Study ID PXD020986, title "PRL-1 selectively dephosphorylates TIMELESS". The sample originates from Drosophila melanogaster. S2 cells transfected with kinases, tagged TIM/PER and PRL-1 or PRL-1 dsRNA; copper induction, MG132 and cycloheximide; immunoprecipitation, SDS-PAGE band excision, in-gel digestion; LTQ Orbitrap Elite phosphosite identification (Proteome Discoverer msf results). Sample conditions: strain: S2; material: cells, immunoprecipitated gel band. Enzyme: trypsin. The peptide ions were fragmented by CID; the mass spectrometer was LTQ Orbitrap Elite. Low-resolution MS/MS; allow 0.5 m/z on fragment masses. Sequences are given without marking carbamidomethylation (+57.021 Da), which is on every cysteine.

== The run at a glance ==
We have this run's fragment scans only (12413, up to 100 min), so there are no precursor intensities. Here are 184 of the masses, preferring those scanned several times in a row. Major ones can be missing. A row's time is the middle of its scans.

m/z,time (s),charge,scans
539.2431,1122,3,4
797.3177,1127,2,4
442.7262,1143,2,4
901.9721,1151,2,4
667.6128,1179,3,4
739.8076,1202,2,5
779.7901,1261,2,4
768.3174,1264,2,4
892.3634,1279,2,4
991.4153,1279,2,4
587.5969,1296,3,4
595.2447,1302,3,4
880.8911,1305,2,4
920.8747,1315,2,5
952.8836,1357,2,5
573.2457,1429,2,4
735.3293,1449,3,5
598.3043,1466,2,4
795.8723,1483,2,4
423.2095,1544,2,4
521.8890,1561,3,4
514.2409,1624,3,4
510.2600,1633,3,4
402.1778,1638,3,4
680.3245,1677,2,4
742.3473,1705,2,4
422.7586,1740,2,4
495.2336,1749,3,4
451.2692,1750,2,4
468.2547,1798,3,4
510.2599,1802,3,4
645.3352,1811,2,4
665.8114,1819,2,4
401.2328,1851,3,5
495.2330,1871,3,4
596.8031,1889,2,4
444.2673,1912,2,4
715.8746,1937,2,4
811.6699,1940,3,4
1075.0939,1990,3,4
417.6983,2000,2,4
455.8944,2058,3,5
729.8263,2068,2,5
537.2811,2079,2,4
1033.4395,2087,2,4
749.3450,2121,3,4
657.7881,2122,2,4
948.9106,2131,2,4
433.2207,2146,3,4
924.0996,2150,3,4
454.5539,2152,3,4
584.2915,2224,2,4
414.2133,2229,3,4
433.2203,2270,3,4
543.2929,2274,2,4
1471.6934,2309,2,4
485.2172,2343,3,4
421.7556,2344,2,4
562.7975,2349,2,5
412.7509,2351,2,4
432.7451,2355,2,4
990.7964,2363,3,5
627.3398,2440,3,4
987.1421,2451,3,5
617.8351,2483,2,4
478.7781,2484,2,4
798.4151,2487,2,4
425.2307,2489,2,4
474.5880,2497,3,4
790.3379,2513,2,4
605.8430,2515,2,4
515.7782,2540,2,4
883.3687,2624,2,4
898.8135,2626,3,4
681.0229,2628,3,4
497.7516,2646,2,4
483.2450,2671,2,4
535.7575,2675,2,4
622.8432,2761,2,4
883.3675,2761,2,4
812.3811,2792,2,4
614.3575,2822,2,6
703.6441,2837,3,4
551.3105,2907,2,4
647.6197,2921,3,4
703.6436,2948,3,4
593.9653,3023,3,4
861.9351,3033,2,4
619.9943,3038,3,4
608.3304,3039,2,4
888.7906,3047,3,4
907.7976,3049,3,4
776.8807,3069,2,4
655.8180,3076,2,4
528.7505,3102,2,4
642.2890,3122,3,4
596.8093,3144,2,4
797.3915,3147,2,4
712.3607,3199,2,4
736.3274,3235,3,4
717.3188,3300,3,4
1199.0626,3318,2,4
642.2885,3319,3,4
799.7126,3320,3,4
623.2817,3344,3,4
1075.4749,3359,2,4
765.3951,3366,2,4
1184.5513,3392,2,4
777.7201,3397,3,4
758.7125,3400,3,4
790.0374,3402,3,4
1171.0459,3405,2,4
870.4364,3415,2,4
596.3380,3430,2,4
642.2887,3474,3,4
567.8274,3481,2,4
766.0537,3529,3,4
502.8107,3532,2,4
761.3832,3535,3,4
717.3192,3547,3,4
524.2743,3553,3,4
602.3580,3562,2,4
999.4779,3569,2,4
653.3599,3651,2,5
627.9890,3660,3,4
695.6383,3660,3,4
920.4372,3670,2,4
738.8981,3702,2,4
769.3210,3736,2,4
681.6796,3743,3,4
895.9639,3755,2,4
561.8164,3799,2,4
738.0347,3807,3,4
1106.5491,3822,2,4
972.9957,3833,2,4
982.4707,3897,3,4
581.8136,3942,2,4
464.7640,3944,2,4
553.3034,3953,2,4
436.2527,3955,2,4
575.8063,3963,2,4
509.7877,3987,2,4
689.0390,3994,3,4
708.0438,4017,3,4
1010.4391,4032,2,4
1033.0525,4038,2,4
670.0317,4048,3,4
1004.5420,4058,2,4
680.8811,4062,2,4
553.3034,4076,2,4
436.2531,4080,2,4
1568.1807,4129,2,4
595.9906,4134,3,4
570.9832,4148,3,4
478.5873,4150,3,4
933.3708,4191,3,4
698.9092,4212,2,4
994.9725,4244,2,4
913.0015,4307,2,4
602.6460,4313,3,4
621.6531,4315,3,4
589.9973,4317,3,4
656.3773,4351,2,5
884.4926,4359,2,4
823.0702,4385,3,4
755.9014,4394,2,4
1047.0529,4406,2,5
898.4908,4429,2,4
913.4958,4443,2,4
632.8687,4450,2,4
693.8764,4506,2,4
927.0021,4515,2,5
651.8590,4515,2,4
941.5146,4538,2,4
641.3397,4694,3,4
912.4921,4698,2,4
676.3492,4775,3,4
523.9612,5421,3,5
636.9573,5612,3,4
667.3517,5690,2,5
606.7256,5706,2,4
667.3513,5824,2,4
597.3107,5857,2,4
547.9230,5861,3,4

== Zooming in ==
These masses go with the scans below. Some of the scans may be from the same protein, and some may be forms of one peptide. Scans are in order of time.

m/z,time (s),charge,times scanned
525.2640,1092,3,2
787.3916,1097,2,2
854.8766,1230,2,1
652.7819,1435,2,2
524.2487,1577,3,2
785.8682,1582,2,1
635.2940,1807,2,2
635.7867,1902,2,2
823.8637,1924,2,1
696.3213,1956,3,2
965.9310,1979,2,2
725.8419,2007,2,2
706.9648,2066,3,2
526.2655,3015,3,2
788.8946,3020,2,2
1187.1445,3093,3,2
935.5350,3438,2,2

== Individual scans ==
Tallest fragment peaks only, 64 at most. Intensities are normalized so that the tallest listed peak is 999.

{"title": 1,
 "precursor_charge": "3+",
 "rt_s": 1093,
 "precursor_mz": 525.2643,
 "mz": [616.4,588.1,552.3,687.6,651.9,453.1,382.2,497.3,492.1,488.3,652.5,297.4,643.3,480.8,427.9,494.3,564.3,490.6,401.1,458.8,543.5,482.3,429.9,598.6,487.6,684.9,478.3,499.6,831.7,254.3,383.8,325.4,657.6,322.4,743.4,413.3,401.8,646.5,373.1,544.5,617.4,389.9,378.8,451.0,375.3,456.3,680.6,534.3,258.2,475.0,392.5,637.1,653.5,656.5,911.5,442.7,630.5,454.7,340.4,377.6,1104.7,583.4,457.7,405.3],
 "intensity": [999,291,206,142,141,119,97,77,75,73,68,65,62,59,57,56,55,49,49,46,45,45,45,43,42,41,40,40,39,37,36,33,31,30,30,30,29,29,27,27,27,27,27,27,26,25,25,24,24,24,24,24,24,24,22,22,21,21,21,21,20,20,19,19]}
Assigned peaks: 743.4 is y6; 552.3 is y10(2+); 588.1 is y11(2+) +A; 616.4 is y12(2+) +G; 651.9 is y13(2+) +A; 687.6 is y14(2+) +A; 382.2 is b5-H2O
Sequence: EAAAGASTTAEQKPNK (prob. 0.90)
From: YLP motif-containing protein 1 (ZAP3, M9NGY4)

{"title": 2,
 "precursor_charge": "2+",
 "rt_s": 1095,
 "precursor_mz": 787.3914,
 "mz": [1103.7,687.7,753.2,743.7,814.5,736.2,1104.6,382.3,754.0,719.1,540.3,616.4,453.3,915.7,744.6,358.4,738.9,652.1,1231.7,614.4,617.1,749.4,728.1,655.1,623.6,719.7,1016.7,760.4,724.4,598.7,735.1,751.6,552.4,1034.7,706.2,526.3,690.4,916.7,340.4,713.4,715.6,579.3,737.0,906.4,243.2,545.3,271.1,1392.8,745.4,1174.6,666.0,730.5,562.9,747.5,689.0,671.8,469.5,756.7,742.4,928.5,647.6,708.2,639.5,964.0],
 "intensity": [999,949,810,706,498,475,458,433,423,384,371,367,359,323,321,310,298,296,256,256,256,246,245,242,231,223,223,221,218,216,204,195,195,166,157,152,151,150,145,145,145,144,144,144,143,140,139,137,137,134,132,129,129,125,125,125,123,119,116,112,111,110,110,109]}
Same neutral mass as scan 1, at another charge and at about the same time. Shared peaks include that scan's y6, y10(2+), y12(2+), y13(2+) and y14(2+).
Assigned peaks: 358.4 is y3 +PNK; 614.4 is y5 +QK; 743.7 is y6 +E; 814.5 is y7 +A; 915.7 is y8 +T; 1016.7 is y9 +T; 1103.7 is y10 +S; 552.4 is y10(2+); 1174.6 is y11 +A; 1231.7 is y12 +G; 616.4 is y12(2+); 652.1 is y13(2+) +A; 687.7 is y14(2+) +A; 760.4 is b9; 243.2 is y2-H2O; 340.4 is y3-H2O; 382.3 is b5-H2O; 453.3 is b6-H2O; 540.3 is b7-H2O; 742.4 is b9-H2O; 744.6 is y6 iso1; 916.7 is y8 iso1; 1104.6 is y10 iso1
Sequence: EAAAGASTTAEQKPNK (prob. 0.99)
From: YLP motif-containing protein 1 (ZAP3, M9NGY4)

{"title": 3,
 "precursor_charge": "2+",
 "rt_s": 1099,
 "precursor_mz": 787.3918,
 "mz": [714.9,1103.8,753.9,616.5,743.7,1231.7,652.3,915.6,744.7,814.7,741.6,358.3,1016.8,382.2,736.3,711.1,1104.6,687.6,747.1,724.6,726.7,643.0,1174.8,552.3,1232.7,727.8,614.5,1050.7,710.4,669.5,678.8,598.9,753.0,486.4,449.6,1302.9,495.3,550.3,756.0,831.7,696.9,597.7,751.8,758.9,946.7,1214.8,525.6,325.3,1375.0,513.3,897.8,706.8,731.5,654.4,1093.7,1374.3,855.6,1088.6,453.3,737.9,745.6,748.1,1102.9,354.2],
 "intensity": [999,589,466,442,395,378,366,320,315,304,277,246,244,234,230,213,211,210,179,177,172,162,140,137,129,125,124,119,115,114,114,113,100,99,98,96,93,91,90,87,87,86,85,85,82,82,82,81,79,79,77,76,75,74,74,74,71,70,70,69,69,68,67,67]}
Same precursor as scan 2 and at about the same time. The peaks in common include scan 2's y8, y9, y10, y11, y12, y12(2+), y13(2+) and y14(2+).
Assigned peaks: 358.3 is y3 +PNK; 486.4 is y4 +K; 614.5 is y5 +Q; 743.7 is y6 +E; 814.7 is y7 +A; 915.6 is y8 +T; 1016.8 is y9 +T; 1103.8 is y10 +S; 1174.8 is y11 +A; 1231.7 is y12 +G; 616.5 is y12(2+); 1302.9 is y13 +A; 652.3 is y13(2+); 687.6 is y14(2+) +A; 1088.6 is b12; 897.8 is y8-H2O; 449.6 is y8-H2O(2+); 1214.8 is y12-NH3; 325.3 is b4-H2O; 453.3 is b6-H2O; 1104.6 is y10 iso1; 1232.7 is y12 iso1
Sequence: EAAAGASTTAEQKPNK (prob. 0.99)
From: YLP motif-containing protein 1 (ZAP3, M9NGY4)

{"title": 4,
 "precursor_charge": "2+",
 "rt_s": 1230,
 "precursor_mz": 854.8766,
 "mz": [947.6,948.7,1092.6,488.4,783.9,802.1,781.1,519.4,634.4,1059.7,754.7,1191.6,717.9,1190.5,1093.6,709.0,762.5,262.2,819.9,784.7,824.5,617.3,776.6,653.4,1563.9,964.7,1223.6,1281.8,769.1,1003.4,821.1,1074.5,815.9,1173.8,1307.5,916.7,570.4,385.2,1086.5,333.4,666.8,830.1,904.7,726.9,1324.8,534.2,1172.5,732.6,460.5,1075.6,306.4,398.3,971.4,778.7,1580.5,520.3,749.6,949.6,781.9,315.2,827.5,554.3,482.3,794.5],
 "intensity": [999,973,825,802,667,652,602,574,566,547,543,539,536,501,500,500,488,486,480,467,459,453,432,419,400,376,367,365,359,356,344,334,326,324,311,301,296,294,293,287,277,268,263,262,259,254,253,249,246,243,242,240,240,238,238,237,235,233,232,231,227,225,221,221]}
Assigned peaks: 262.2 is y2 +DK; 333.4 is y3 +A; 519.4 is y5 +VS; 634.4 is y6 +D; 749.6 is y7 +D; 964.7 is y9 +QS; 1092.6 is y10 +K; 783.9 is y14(2+); 488.4 is b5; 617.3 is b6 +E; 1190.5 is b11; 315.2 is y3-H2O; 1172.5 is b11-H2O; 520.3 is y5 iso1; 1093.6 is y10 iso1
Sequence: AADETEKQSDDVSADK (prob. 0.99)
From: a variant or close relative of YLP motif-containing protein 1 (ZAP3, M9NGY4)

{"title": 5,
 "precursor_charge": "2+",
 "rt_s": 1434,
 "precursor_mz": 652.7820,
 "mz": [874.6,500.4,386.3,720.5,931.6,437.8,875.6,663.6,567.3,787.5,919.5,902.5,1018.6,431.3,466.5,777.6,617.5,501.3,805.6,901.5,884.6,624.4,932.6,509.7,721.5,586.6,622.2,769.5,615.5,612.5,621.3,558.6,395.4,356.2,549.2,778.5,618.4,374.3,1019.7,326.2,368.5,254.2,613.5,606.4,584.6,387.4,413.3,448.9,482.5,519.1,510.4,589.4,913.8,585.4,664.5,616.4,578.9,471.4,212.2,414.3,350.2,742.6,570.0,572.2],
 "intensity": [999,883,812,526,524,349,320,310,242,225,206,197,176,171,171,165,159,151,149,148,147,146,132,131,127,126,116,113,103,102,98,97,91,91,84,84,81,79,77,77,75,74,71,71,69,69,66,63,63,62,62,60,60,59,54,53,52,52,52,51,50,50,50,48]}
Assigned peaks: 386.3 is y3 +PNR; 500.4 is y4 +N; 663.6 is y5 +Y; 720.5 is y6 +G; 777.6 is y7 +G; 874.6 is y8 +P; 437.8 is y8(2+); 931.6 is y9 +G; 466.5 is y9(2+); 1018.6 is y10 +S; 374.3 is b5; 431.3 is b6 +G; 585.4 is b8 +PG; 805.6 is b10 +GY; 919.5 is b11 +N; 482.5 is y4-H2O; 558.6 is y11-H2O(2+); 615.5 is y13-H2O(2+); 356.2 is b5-H2O; 413.3 is b6-H2O; 510.4 is b7-H2O; 787.5 is b10-H2O; 901.5 is b11-H2O; 902.5 is b11-NH3; 567.3 is b8-H2O or y11(2+); 624.4 is b9-H2O or y13(2+); 387.4 is y3 iso1; 501.3 is y4 iso1; 664.5 is y5 iso1; 721.5 is y6 iso1; 778.5 is y7 iso1; 875.6 is y8 iso1; 932.6 is y9 iso1; 1019.7 is y10 iso1
Sequence: GGGDSGPGGYNPNR (prob. 0.99)
From: YLP motif-containing protein 1 (ZAP3, M9NGY4)

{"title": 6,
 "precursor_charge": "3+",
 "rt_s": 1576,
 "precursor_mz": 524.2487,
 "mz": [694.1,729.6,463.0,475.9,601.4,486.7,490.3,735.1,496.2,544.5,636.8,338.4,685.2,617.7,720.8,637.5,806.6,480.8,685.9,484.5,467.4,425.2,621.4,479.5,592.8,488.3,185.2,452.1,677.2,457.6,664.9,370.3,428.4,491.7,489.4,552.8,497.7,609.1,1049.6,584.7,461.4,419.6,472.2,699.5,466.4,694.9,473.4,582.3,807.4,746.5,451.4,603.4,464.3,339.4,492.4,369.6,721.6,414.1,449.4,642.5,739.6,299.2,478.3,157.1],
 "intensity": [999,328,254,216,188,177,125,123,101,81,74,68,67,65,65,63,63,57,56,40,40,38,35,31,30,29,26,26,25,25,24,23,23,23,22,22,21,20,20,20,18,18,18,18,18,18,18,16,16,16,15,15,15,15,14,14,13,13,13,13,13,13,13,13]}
Assigned peaks: 338.4 is y2 +YR; 475.9 is y7(2+); 601.4 is y9(2+) +NH; 694.1 is y11(2+) +NA; 463.0 is y11(3+); 729.6 is y12(2+) +A; 185.2 is b2 +LA; 370.3 is b4 +NA; 484.5 is b5 +N; 621.4 is b6 +H; 617.7 is b11(2+); 486.7 is b9-H2O(2+) or y12(3+)
Sequence: LANANHPDRDEYR (prob. 0.99)
From: YLP motif-containing protein 1 (ZAP3, M9NGY4)

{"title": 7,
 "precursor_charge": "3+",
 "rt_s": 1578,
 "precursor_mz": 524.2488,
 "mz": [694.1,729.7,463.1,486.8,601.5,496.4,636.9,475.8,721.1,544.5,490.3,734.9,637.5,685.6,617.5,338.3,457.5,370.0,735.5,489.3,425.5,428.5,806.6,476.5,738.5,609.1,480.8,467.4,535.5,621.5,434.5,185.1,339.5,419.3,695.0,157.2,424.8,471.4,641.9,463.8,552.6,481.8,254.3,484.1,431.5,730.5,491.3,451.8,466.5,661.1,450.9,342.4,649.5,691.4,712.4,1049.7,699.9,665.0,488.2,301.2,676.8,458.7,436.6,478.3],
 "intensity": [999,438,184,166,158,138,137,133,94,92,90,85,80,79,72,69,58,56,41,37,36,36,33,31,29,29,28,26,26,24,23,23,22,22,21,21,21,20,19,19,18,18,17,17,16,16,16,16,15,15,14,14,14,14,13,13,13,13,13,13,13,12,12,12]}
The same precursor as scan 6 and at about the same time. Recurring here: that scan's b6, b11(2+), y2, y7(2+), y9(2+), y11(2+), y11(3+) and y12(2+).
Assigned peaks: 338.3 is y2 +YR; 738.5 is y5 +RDE; 475.8 is y7(2+) +PD; 544.5 is y8(2+) +H; 601.5 is y9(2+) +N; 636.9 is y10(2+) +A; 694.1 is y11(2+) +N; 463.1 is y11(3+); 729.7 is y12(2+) +A; 185.1 is b2 +LA; 621.5 is b6; 617.5 is b11(2+)
Sequence: LANANHPDRDEYR (prob. 0.99)
From: YLP motif-containing protein 1 (ZAP3, M9NGY4)

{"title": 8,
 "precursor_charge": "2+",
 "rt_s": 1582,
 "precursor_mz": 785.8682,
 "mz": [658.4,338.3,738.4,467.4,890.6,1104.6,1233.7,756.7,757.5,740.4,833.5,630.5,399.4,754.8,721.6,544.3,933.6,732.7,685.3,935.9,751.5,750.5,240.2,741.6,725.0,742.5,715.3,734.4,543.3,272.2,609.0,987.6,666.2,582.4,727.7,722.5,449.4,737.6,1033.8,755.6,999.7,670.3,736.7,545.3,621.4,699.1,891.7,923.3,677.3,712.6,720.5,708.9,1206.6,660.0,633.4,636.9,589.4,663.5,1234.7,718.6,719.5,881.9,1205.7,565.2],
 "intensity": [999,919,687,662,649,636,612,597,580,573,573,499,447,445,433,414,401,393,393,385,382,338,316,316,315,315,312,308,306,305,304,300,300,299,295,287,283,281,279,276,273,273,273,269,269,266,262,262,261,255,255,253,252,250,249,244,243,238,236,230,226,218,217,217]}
The same neutral mass as scan 7, at another charge and at about the same time. The peaks in common include that scan's b6, y2, y5, y8(2+) and y10(2+).
Assigned peaks: 338.3 is y2 +YR; 467.4 is y3 +E; 582.4 is y4 +D; 738.4 is y5 +R; 544.3 is y8(2+) +HPD; 636.9 is y10(2+) +AN; 621.4 is b6; 718.6 is b7 +P; 833.5 is b8 +D; 1104.6 is b10 +RD; 1233.7 is b11 +E; 699.1 is b12(2+) +Y; 449.4 is y3-H2O; 720.5 is y5-H2O or y12-H2O(2+); 1234.7 is b11 iso1
Sequence: LANANHPDRDEYR (prob. 0.99)
From: YLP motif-containing protein 1 (ZAP3, M9NGY4)

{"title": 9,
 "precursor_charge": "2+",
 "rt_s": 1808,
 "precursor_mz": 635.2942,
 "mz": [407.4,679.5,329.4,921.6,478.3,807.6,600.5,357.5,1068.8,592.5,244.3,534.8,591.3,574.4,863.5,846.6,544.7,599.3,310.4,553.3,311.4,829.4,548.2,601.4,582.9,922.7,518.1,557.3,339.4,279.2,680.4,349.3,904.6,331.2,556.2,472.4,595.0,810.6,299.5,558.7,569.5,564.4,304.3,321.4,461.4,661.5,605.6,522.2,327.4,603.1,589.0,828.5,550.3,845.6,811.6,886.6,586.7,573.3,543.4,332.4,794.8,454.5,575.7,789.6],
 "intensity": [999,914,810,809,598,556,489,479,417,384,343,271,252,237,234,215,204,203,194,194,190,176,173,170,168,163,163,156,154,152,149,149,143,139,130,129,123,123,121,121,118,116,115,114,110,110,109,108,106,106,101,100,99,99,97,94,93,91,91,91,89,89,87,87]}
Assigned peaks: 310.4 is y2 +YK; 407.4 is y3 +P; 478.3 is y4 +A; 592.5 is y5 +N; 679.5 is y6 +S; 807.6 is y7 +Q; 921.6 is y8 +N; 1068.8 is y9 +F; 349.3 is b3 +NSF; 591.3 is b5 +NQ; 863.5 is b8 +SNA; 331.2 is b3-H2O; 573.3 is b5-H2O; 846.6 is b8-NH3; 321.4 is a3; 461.4 is y4-NH3 or y8(2+); 574.4 is b5-NH3 or y5-H2O; 661.5 is b6-NH3 or y6-H2O; 680.4 is y6 iso1; 922.7 is y8 iso1
Sequence: NSFNQSNAPYK (prob. 0.99)
From: YLP motif-containing protein 1 (ZAP3, M9NGY4)

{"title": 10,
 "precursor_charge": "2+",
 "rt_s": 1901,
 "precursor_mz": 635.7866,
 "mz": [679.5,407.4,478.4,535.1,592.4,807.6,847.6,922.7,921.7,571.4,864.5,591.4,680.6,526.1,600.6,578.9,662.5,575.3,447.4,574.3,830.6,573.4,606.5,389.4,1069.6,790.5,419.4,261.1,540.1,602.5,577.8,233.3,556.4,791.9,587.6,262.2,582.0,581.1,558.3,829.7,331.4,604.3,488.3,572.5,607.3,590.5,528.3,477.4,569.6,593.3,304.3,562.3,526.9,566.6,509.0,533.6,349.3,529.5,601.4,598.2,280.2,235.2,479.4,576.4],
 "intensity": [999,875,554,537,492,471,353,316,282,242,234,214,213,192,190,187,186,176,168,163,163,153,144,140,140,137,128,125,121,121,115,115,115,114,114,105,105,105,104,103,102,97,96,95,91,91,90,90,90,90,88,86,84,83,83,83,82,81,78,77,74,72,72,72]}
Against scan 9, this peptide measures about 0.98 Da heavier. Recurring here: that scan's b3, y3, y4, y6 and y7.
Assigned peaks: 407.4 is y3 +PYK; 478.4 is y4 +A; 679.5 is y6 +SN; 807.6 is y7 +Q; 922.7 is y8 +N(deam); 1069.6 is y9 +F; 578.9 is y10(2+) +S; 349.3 is b3 +NSF; 864.5 is b8; 389.4 is y3-H2O; 790.5 is y7-NH3; 447.4 is b4-NH3; 574.3 is b5-H2O; 575.3 is b5-NH3; 331.4 is b3-H2O or y6-H2O(2+); 592.4 is y5 or b5; 662.5 is y6-NH3 or b6-NH3; 479.4 is y4 iso1; 576.4 is b5-NH3 iso1; 680.6 is y6 iso1
Sequence: NSFN(deam)QSNAPYK (prob. 0.90); or NSFNQSN(deam)APYK (prob. 0.05)
The site of the modification is ambiguous.
From: YLP motif-containing protein 1 (ZAP3, M9NGY4)

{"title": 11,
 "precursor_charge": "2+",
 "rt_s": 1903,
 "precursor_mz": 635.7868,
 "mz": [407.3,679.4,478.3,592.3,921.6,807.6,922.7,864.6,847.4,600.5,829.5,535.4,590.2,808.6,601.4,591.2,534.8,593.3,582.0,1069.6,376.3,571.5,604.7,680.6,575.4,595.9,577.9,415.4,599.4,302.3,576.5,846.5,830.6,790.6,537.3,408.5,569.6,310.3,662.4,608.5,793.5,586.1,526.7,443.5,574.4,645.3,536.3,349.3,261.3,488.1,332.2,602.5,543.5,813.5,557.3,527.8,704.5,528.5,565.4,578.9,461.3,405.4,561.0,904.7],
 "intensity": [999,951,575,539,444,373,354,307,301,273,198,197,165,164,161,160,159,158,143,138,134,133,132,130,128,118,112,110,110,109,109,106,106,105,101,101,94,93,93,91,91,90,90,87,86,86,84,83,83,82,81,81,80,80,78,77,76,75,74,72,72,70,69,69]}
Same precursor as scan 10 and at about the same time. A modification may sit on another residue here, which would move the fragments between the two sites. The peaks in common include scan 10's b3, b8, y3, y4 and y9.
Assigned peaks: 310.3 is y2 +YK; 407.3 is y3 +P; 478.3 is y4 +A; 1069.6 is y9; 535.4 is y9(2+); 349.3 is b3 +NSF; 793.5 is b7; 864.6 is b8 +A; 461.3 is y4-NH3; 662.4 is y6-H2O; 904.7 is y8-H2O; 332.2 is b3-NH3; 574.4 is b5-NH3; 846.5 is b8-H2O; 847.4 is b8-NH3; 408.5 is y3 iso1
Sequence: NSFNQSN(deam)APYK (prob. 0.80); or NSFN(deam)QSNAPYK (prob. 0.10)
The site of the modification is ambiguous.
From: YLP motif-containing protein 1 (ZAP3, M9NGY4)

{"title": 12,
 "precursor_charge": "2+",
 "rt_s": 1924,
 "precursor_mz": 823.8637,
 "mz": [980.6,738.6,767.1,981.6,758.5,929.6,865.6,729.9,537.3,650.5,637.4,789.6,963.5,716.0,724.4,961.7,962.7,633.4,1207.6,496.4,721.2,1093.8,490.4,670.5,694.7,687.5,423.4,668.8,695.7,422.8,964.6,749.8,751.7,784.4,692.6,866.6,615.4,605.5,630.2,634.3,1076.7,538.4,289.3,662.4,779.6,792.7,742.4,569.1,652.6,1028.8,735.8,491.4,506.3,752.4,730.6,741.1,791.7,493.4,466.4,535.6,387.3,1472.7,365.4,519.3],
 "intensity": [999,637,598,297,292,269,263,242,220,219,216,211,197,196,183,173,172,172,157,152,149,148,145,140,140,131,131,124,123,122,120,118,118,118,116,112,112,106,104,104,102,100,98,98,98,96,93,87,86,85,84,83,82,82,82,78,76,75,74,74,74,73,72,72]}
Assigned peaks: 289.3 is y2 +NR; 490.4 is y4 +SN; 637.4 is y5 +F; 752.4 is y6 +N(deam); 980.6 is y8 +NN; 1093.8 is y9 +I; 1207.6 is y10 +N; 738.6 is y13(2+) +PGN; 767.1 is y14(2+) +G; 1472.7 is b15; 963.5 is y8-NH3; 537.3 is b7-NH3; 650.5 is b8-NH3; 538.4 is b7-NH3 iso1; 964.6 is y8-NH3 iso1; 981.6 is y8 iso1
Sequence: GGGPGNNINNN(deam)FSNNR (prob. 0.45); or GGGPGNNIN(deam)NNFSNNR (prob. 0.30); or GGGPGNNINN(deam)NFSNNR (prob. 0.15)
The site of the modification is ambiguous.
From: YLP motif-containing protein 1 (ZAP3, M9NGY4)

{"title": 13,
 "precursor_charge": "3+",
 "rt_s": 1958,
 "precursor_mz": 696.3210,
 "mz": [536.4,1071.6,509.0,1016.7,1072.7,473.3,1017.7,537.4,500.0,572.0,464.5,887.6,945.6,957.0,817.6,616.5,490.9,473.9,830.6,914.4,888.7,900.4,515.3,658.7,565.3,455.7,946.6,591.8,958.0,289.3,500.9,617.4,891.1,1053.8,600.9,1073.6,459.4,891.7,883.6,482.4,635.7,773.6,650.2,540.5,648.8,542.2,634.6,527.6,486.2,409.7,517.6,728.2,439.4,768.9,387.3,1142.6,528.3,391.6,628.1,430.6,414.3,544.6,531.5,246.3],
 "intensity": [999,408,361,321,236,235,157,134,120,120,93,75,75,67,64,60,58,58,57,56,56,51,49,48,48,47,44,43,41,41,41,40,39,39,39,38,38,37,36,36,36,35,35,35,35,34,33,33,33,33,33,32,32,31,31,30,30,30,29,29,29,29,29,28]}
Assigned peaks: 289.3 is y2 +NR; 773.6 is y6; 830.6 is y7 +G; 887.6 is y8 +G; 1071.6 is y10 +PS; 536.4 is y10(2+); 572.0 is y11(2+) +A; 616.5 is b5; 817.6 is b7 +SN; 945.6 is b8 +Q; 473.3 is b8(2+); 1016.7 is b9 +A; 509.0 is b9(2+); 464.5 is b8-H2O(2+); 500.0 is b9-H2O(2+); 946.6 is b8 iso1; 1017.7 is b9 iso1; 1072.7 is y10 iso1
Sequence: RWDGTSNQAPSGGDQQLNR (prob. 0.99)
From: YLP motif-containing protein 1 (ZAP3, M9NGY4)

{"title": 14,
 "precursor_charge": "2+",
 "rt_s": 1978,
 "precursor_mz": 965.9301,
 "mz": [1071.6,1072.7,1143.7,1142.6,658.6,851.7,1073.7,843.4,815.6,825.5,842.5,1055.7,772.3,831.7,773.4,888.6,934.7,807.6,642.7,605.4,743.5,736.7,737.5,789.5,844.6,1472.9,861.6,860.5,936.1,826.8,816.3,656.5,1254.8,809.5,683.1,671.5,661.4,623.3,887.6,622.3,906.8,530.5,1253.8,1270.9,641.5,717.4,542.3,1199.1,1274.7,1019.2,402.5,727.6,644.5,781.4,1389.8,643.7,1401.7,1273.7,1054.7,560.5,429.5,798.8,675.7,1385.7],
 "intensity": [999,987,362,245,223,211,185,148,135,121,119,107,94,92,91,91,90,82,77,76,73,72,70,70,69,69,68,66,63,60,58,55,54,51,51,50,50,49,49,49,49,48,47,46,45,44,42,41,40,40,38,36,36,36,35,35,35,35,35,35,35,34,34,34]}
Against scan 13, this peptide measures about 156.10 Da lighter. Recurring here: scan 13's y8 and y10. Shifted by that mass: that scan's b7 to 661.4 (b6 here), b8 to 789.5 (b7 here), b9 to 860.5 (b8 here).
Assigned peaks: 402.5 is y3 +LNR; 530.5 is y4 +Q; 658.6 is y5 +Q; 887.6 is y8 +GGD; 1071.6 is y10 +PS; 1142.6 is y11 +A; 1270.9 is y12 +Q; 815.6 is y16(2+); 661.4 is b6; 789.5 is b7 +Q; 860.5 is b8 +A; 1273.7 is b13; 1401.7 is b14 +Q; 641.5 is y5-NH3; 644.5 is b6-NH3; 772.3 is b7-NH3; 842.5 is b8-H2O; 843.4 is b8-NH3; 844.6 is b8-NH3 iso1
Sequence: WDGTSNQAPSGGDQQLNR (prob. 0.99)
From: YLP motif-containing protein 1 (ZAP3, M9NGY4)

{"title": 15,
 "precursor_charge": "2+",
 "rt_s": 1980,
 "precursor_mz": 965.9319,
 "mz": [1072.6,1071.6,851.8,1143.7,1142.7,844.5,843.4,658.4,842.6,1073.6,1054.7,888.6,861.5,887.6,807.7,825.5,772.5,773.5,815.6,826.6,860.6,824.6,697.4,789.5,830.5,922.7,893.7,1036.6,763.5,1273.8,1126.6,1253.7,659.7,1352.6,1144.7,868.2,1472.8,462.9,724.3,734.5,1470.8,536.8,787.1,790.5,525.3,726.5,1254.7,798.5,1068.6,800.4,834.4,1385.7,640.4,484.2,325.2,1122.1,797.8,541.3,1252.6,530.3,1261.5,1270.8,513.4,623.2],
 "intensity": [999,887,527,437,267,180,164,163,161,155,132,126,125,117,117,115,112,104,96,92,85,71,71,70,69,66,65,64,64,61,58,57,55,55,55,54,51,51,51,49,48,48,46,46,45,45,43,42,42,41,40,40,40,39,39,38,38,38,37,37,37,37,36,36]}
The same precursor as scan 14 and at about the same time. Shared peaks include that scan's b7, b8, y5, y8, y10, y11, y12 and y16(2+).
Assigned peaks: 658.4 is y5; 830.5 is y7 +GD; 887.6 is y8 +G; 1071.6 is y10 +PS; 1142.7 is y11 +A; 1270.8 is y12 +Q; 787.1 is y15(2+) +TSN; 815.6 is y16(2+) +G; 789.5 is b7; 860.6 is b8 +A; 513.4 is y4-NH3; 640.4 is y5-H2O; 1054.7 is y10-NH3; 1252.6 is y12-H2O; 1253.7 is y12-NH3; 772.5 is b7-NH3; 842.6 is b8-H2O; 843.4 is b8-NH3; 790.5 is b7 iso1; 1254.7 is y12-NH3 iso1
Sequence: WDGTSNQAPSGGDQQLNR (prob. 0.99)
From: YLP motif-containing protein 1 (ZAP3, M9NGY4)

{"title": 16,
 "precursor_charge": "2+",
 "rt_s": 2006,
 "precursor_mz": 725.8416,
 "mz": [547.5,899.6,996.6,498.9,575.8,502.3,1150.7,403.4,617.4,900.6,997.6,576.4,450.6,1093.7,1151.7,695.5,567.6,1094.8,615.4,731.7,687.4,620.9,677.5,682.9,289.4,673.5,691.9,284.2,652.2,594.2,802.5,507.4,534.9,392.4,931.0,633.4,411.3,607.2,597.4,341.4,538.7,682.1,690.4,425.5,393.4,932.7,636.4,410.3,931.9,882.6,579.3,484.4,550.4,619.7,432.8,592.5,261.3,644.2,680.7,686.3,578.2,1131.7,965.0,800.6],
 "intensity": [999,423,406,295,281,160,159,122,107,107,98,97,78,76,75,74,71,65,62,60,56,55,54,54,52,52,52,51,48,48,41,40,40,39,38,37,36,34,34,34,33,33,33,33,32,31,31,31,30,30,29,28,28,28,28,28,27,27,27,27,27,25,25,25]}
Assigned peaks: 289.4 is y2 +NR; 403.4 is y3 +N; 502.3 is y4 +V; 617.4 is y5 +D; 802.5 is y7 +AN; 899.6 is y8 +P; 996.6 is y9 +P; 498.9 is y9(2+); 1093.7 is y10 +P; 547.5 is y10(2+); 1150.7 is y11 +G; 575.8 is y11(2+); 484.4 is y4-H2O; 882.6 is y8-NH3; 284.2 is b2-NH3; 341.4 is b3-NH3; 900.6 is y8 iso1; 997.6 is y9 iso1; 1094.8 is y10 iso1; 1151.7 is y11 iso1
Sequence: WNGPPPANDVNNR (prob. 0.99)
From: YLP motif-containing protein 1 (ZAP3, M9NGY4)

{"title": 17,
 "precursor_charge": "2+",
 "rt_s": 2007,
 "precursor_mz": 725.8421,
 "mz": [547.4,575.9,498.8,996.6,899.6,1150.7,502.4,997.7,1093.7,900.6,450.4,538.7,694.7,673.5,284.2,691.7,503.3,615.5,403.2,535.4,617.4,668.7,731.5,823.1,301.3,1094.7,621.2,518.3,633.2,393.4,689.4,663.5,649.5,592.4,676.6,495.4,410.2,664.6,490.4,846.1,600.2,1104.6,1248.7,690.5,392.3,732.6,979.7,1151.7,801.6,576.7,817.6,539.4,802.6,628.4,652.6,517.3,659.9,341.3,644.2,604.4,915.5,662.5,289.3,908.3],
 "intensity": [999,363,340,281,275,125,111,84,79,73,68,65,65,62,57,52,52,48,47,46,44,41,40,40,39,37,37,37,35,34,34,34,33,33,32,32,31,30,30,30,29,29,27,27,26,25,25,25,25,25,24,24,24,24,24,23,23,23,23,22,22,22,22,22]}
The same precursor as scan 16 and at about the same time. Recurring here: scan 16's y5, y8, y9, y9(2+), y10, y10(2+), y11 and y11(2+).
Assigned peaks: 289.3 is y2 +NR; 502.4 is y4 +VN; 617.4 is y5 +D; 731.5 is y6 +N; 899.6 is y8 +PA; 996.6 is y9 +P; 498.8 is y9(2+); 1093.7 is y10 +P; 547.4 is y10(2+); 1150.7 is y11 +G; 575.9 is y11(2+); 301.3 is b2 +WN; 649.5 is b6; 284.2 is b2-NH3; 341.3 is b3-NH3; 535.4 is b5-NH3; 1248.7 is a12; 900.6 is y8 iso1; 997.7 is y9 iso1; 1094.7 is y10 iso1; 1151.7 is y11 iso1
Sequence: WNGPPPANDVNNR (prob. 0.99)
From: YLP motif-containing protein 1 (ZAP3, M9NGY4)

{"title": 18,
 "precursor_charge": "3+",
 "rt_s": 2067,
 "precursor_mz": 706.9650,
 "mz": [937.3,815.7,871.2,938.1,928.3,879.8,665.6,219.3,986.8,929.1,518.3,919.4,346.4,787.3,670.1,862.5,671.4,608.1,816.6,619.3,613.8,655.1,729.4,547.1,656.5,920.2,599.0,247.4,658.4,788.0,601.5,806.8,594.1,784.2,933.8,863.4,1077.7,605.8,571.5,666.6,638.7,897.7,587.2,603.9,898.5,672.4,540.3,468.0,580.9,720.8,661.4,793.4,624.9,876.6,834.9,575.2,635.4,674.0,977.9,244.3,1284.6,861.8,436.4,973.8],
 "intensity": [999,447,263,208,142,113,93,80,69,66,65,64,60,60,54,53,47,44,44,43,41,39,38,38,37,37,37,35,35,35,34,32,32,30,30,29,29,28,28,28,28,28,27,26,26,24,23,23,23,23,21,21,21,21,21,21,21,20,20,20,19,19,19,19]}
Assigned peaks: 346.4 is y3 +GNR; 518.3 is y5 +GN(deam); 876.6 is y8 +PNF; 1077.7 is y11 +GSG; 608.1 is y12(2+) +H; 729.4 is y14(2+) +QD; 815.7 is y16(2+) +GD; 879.8 is y17(2+) +Q; 937.3 is y18(2+) +D; 986.8 is y19(2+) +V; 247.4 is b2 +FV; 928.3 is y18-H2O(2+); 219.3 is a2; 665.6 is y6 or y13(2+)
Sequence: FVDQGDQDHGSGPNFGN(deam)GNR (prob. 0.90)
From: a variant or close relative of YLP motif-containing protein 1 (ZAP3, M9NGY4)

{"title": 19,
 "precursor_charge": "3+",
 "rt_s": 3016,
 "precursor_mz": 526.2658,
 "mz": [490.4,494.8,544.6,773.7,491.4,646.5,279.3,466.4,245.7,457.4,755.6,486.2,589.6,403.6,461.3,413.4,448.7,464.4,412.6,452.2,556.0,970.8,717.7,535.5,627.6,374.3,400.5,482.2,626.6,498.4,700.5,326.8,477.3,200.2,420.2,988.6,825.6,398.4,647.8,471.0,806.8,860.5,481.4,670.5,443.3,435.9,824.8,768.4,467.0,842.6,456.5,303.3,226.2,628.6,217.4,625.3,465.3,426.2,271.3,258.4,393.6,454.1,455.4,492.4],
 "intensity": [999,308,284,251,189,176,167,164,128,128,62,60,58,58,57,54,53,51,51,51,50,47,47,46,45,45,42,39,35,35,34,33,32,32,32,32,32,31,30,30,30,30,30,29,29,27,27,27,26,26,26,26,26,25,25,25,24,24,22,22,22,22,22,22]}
Assigned peaks: 490.4 is y4; 245.7 is y4(2+); 646.5 is y6 +GV; 717.7 is y7 +A; 400.5 is b3 +ENR; 773.7 is b6 +PFE; 860.5 is b7 +S; 466.4 is b8(2+) +A; 988.6 is b9 +G; 494.8 is b9(2+); 544.6 is b10(2+) +V; 226.2 is b2-H2O; 755.6 is b6-H2O; 842.6 is b7-H2O; 457.4 is b8-H2O(2+); 491.4 is y4 iso1
Sequence: ENRPFESAGVPAFR (prob. 0.99)
From: YLP motif-containing protein 1 (ZAP3, M9NGY4)

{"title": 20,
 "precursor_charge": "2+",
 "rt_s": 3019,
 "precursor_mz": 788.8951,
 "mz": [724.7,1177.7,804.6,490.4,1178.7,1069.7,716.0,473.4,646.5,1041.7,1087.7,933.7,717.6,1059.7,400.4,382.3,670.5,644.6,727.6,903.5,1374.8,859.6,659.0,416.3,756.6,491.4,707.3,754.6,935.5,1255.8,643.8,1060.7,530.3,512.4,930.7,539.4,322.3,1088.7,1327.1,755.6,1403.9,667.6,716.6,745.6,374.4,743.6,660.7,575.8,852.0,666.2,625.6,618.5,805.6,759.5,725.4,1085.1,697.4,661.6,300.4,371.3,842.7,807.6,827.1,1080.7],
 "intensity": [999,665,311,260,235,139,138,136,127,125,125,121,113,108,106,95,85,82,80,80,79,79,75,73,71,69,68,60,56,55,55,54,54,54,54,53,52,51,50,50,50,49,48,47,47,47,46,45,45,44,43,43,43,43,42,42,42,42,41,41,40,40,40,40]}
The same neutral mass as scan 19, at another charge and at about the same time. Shared peaks include scan 19's b3, y4, y6 and y7.
Assigned peaks: 322.3 is y2 +FR; 490.4 is y4 +PA; 646.5 is y6 +GV; 717.6 is y7 +A; 804.6 is y8 +S; 933.7 is y9 +E; 1080.7 is y10 +F; 1177.7 is y11 +P; 667.6 is y12(2+) +R; 724.7 is y13(2+) +N; 400.4 is b3 +ENR; 644.6 is b5 +PF; 1087.7 is b10; 1255.8 is b12 +PA; 473.4 is y4-NH3; 382.3 is b3-H2O; 756.6 is b6-NH3; 1069.7 is b10-H2O; 745.6 is a6; 903.5 is a8; 1059.7 is a10; 491.4 is y4 iso1; 805.6 is y8 iso1; 1088.7 is b10 iso1; 1178.7 is y11 iso1
Sequence: ENRPFESAGVPAFR (prob. 0.99)
From: YLP motif-containing protein 1 (ZAP3, M9NGY4)

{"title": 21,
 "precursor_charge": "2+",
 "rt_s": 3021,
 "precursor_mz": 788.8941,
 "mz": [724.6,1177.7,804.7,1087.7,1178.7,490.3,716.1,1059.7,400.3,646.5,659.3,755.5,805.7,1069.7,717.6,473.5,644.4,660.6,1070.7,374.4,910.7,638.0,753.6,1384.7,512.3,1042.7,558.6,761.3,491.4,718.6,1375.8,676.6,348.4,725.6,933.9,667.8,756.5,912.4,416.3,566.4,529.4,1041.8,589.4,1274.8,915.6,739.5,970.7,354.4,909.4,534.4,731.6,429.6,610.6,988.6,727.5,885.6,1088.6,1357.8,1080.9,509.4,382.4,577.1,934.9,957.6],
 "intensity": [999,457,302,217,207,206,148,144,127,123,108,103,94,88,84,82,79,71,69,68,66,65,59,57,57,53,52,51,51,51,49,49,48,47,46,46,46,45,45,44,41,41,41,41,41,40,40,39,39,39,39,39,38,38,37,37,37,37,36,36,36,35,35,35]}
The same neutral mass as scan 19, in a different charge state and at about the same time. Recurring here: scan 19's b3, b9, y4, y6 and y7.
Assigned peaks: 490.3 is y4; 589.4 is y5 +V; 646.5 is y6 +G; 717.6 is y7 +A; 804.7 is y8 +S; 1177.7 is y11 +PFE; 724.6 is y13(2+) +NR; 400.3 is b3 +ENR; 644.4 is b5 +PF; 988.6 is b9; 1087.7 is b10 +V; 473.5 is y4-NH3; 915.6 is y9-H2O; 382.4 is b3-H2O; 755.5 is b6-H2O; 1069.7 is b10-H2O; 1384.7 is b13-H2O; 1059.7 is a10; 491.4 is y4 iso1; 718.6 is y7 iso1; 805.7 is y8 iso1; 1088.6 is b10 iso1; 1178.7 is y11 iso1
Sequence: ENRPFESAGVPAFR (prob. 0.99)
From: YLP motif-containing protein 1 (ZAP3, M9NGY4)

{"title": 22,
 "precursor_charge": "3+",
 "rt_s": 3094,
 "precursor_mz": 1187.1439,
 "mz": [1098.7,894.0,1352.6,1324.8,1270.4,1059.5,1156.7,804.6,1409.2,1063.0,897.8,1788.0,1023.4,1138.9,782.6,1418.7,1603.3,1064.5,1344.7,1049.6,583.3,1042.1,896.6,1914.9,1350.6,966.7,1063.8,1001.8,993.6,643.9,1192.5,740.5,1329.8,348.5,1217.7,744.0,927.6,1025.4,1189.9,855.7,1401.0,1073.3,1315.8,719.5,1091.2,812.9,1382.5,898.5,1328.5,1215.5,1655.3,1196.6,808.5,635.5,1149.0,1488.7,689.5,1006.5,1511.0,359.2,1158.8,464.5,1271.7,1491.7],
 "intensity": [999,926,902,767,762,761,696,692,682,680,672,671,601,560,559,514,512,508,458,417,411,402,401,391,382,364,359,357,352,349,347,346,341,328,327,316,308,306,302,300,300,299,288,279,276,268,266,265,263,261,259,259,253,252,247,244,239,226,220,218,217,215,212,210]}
Assigned peaks: 348.5 is y4; 635.5 is y7 +GDD; 782.6 is y8 +F; 896.6 is y10 +GG; 1271.7 is y14; 1328.5 is y15 +G; 744.0 is y17(2+) +SA; 894.0 is y20(2+) +DQG; 1914.9 is y21 +Q; 1001.8 is y22(2+) +S; 1350.6 is y28(2+); 689.5 is b6; 1023.4 is b9 +GNY; 1491.7 is b30(2+); 1196.6 is y13-H2O; 1382.5 is y16-NH3; 1006.5 is b9-NH3
Sequence: NPQSDFGNYGNSYNSQDQGSAGGGNFGGFGDDSGGK (prob. 0.90)
From: YLP motif-containing protein 1 (ZAP3, M9NGY4)

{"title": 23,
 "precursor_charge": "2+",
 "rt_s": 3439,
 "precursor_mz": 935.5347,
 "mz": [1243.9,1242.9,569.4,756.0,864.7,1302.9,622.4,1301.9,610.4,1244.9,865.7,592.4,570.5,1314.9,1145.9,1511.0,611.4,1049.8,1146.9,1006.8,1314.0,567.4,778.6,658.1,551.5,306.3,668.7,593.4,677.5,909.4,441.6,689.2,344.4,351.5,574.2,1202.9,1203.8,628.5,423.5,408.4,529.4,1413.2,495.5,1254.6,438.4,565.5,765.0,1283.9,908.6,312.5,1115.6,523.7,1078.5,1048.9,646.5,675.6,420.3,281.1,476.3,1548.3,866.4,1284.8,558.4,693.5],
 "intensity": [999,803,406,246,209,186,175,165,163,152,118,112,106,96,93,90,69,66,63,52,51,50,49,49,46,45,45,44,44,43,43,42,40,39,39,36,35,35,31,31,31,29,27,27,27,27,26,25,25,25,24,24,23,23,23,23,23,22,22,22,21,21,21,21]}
Assigned peaks: 569.4 is y5; 668.7 is y6 +V; 864.7 is y8 +PV; 1048.9 is y10 +IA; 1145.9 is y11 +P; 1242.9 is y12 +P; 622.4 is y12(2+); 1314.0 is y13 +A; 628.5 is b7; 1006.8 is b11; 1202.9 is b13 +PV; 1301.9 is b14 +V; 551.5 is y5-H2O; 610.4 is b7-H2O; 1283.9 is b14-H2O; 529.4 is a6; 570.5 is y5 iso1; 611.4 is b7-H2O iso1; 865.7 is y8 iso1; 1146.9 is y11 iso1; 1284.8 is b14-H2O iso1
Sequence: TTASPVAPPIAPVVPPEVK (prob. 0.90)
From: YLP motif-containing protein 1 (ZAP3, M9NGY4)

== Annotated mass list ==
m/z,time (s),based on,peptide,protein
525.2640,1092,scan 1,EAAAGASTTAEQKPNK,ZAP3
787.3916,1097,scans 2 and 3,EAAAGASTTAEQKPNK,ZAP3
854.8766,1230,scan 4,AADETEKQSDDVSADK,a variant or close relative of ZAP3
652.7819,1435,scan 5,GGGDSGPGGYNPNR,ZAP3
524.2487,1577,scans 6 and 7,LANANHPDRDEYR,ZAP3
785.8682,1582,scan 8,LANANHPDRDEYR,ZAP3
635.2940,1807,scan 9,NSFNQSNAPYK,ZAP3
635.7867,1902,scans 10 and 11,NSFN(deam)QSNAPYK (site uncertain),ZAP3
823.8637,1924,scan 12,GGGPGNNINNN(deam)FSNNR (site uncertain),ZAP3
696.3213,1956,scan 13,RWDGTSNQAPSGGDQQLNR,ZAP3
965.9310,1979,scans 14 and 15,WDGTSNQAPSGGDQQLNR,ZAP3
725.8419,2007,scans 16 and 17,WNGPPPANDVNNR,ZAP3
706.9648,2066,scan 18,FVDQGDQDHGSGPNFGN(deam)GNR,a variant or close relative of ZAP3
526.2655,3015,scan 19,ENRPFESAGVPAFR,ZAP3
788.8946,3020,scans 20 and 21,ENRPFESAGVPAFR,ZAP3
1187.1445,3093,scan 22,NPQSDFGNYGNSYNSQDQGSAGGGNFGGFGDDSGGK,ZAP3
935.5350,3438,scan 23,TTASPVAPPIAPVVPPEVK,ZAP3

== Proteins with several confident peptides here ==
- Scans 1, 2, 3, 4, 5, 6, 7, 8, 9, 10, 11, 12, 13, 14, 15, 16, 17, 18, 19, 20, 21, 22 and 23: 13 peptides of YLP motif-containing protein 1 (ZAP3, M9NGY4) or of its close relatives.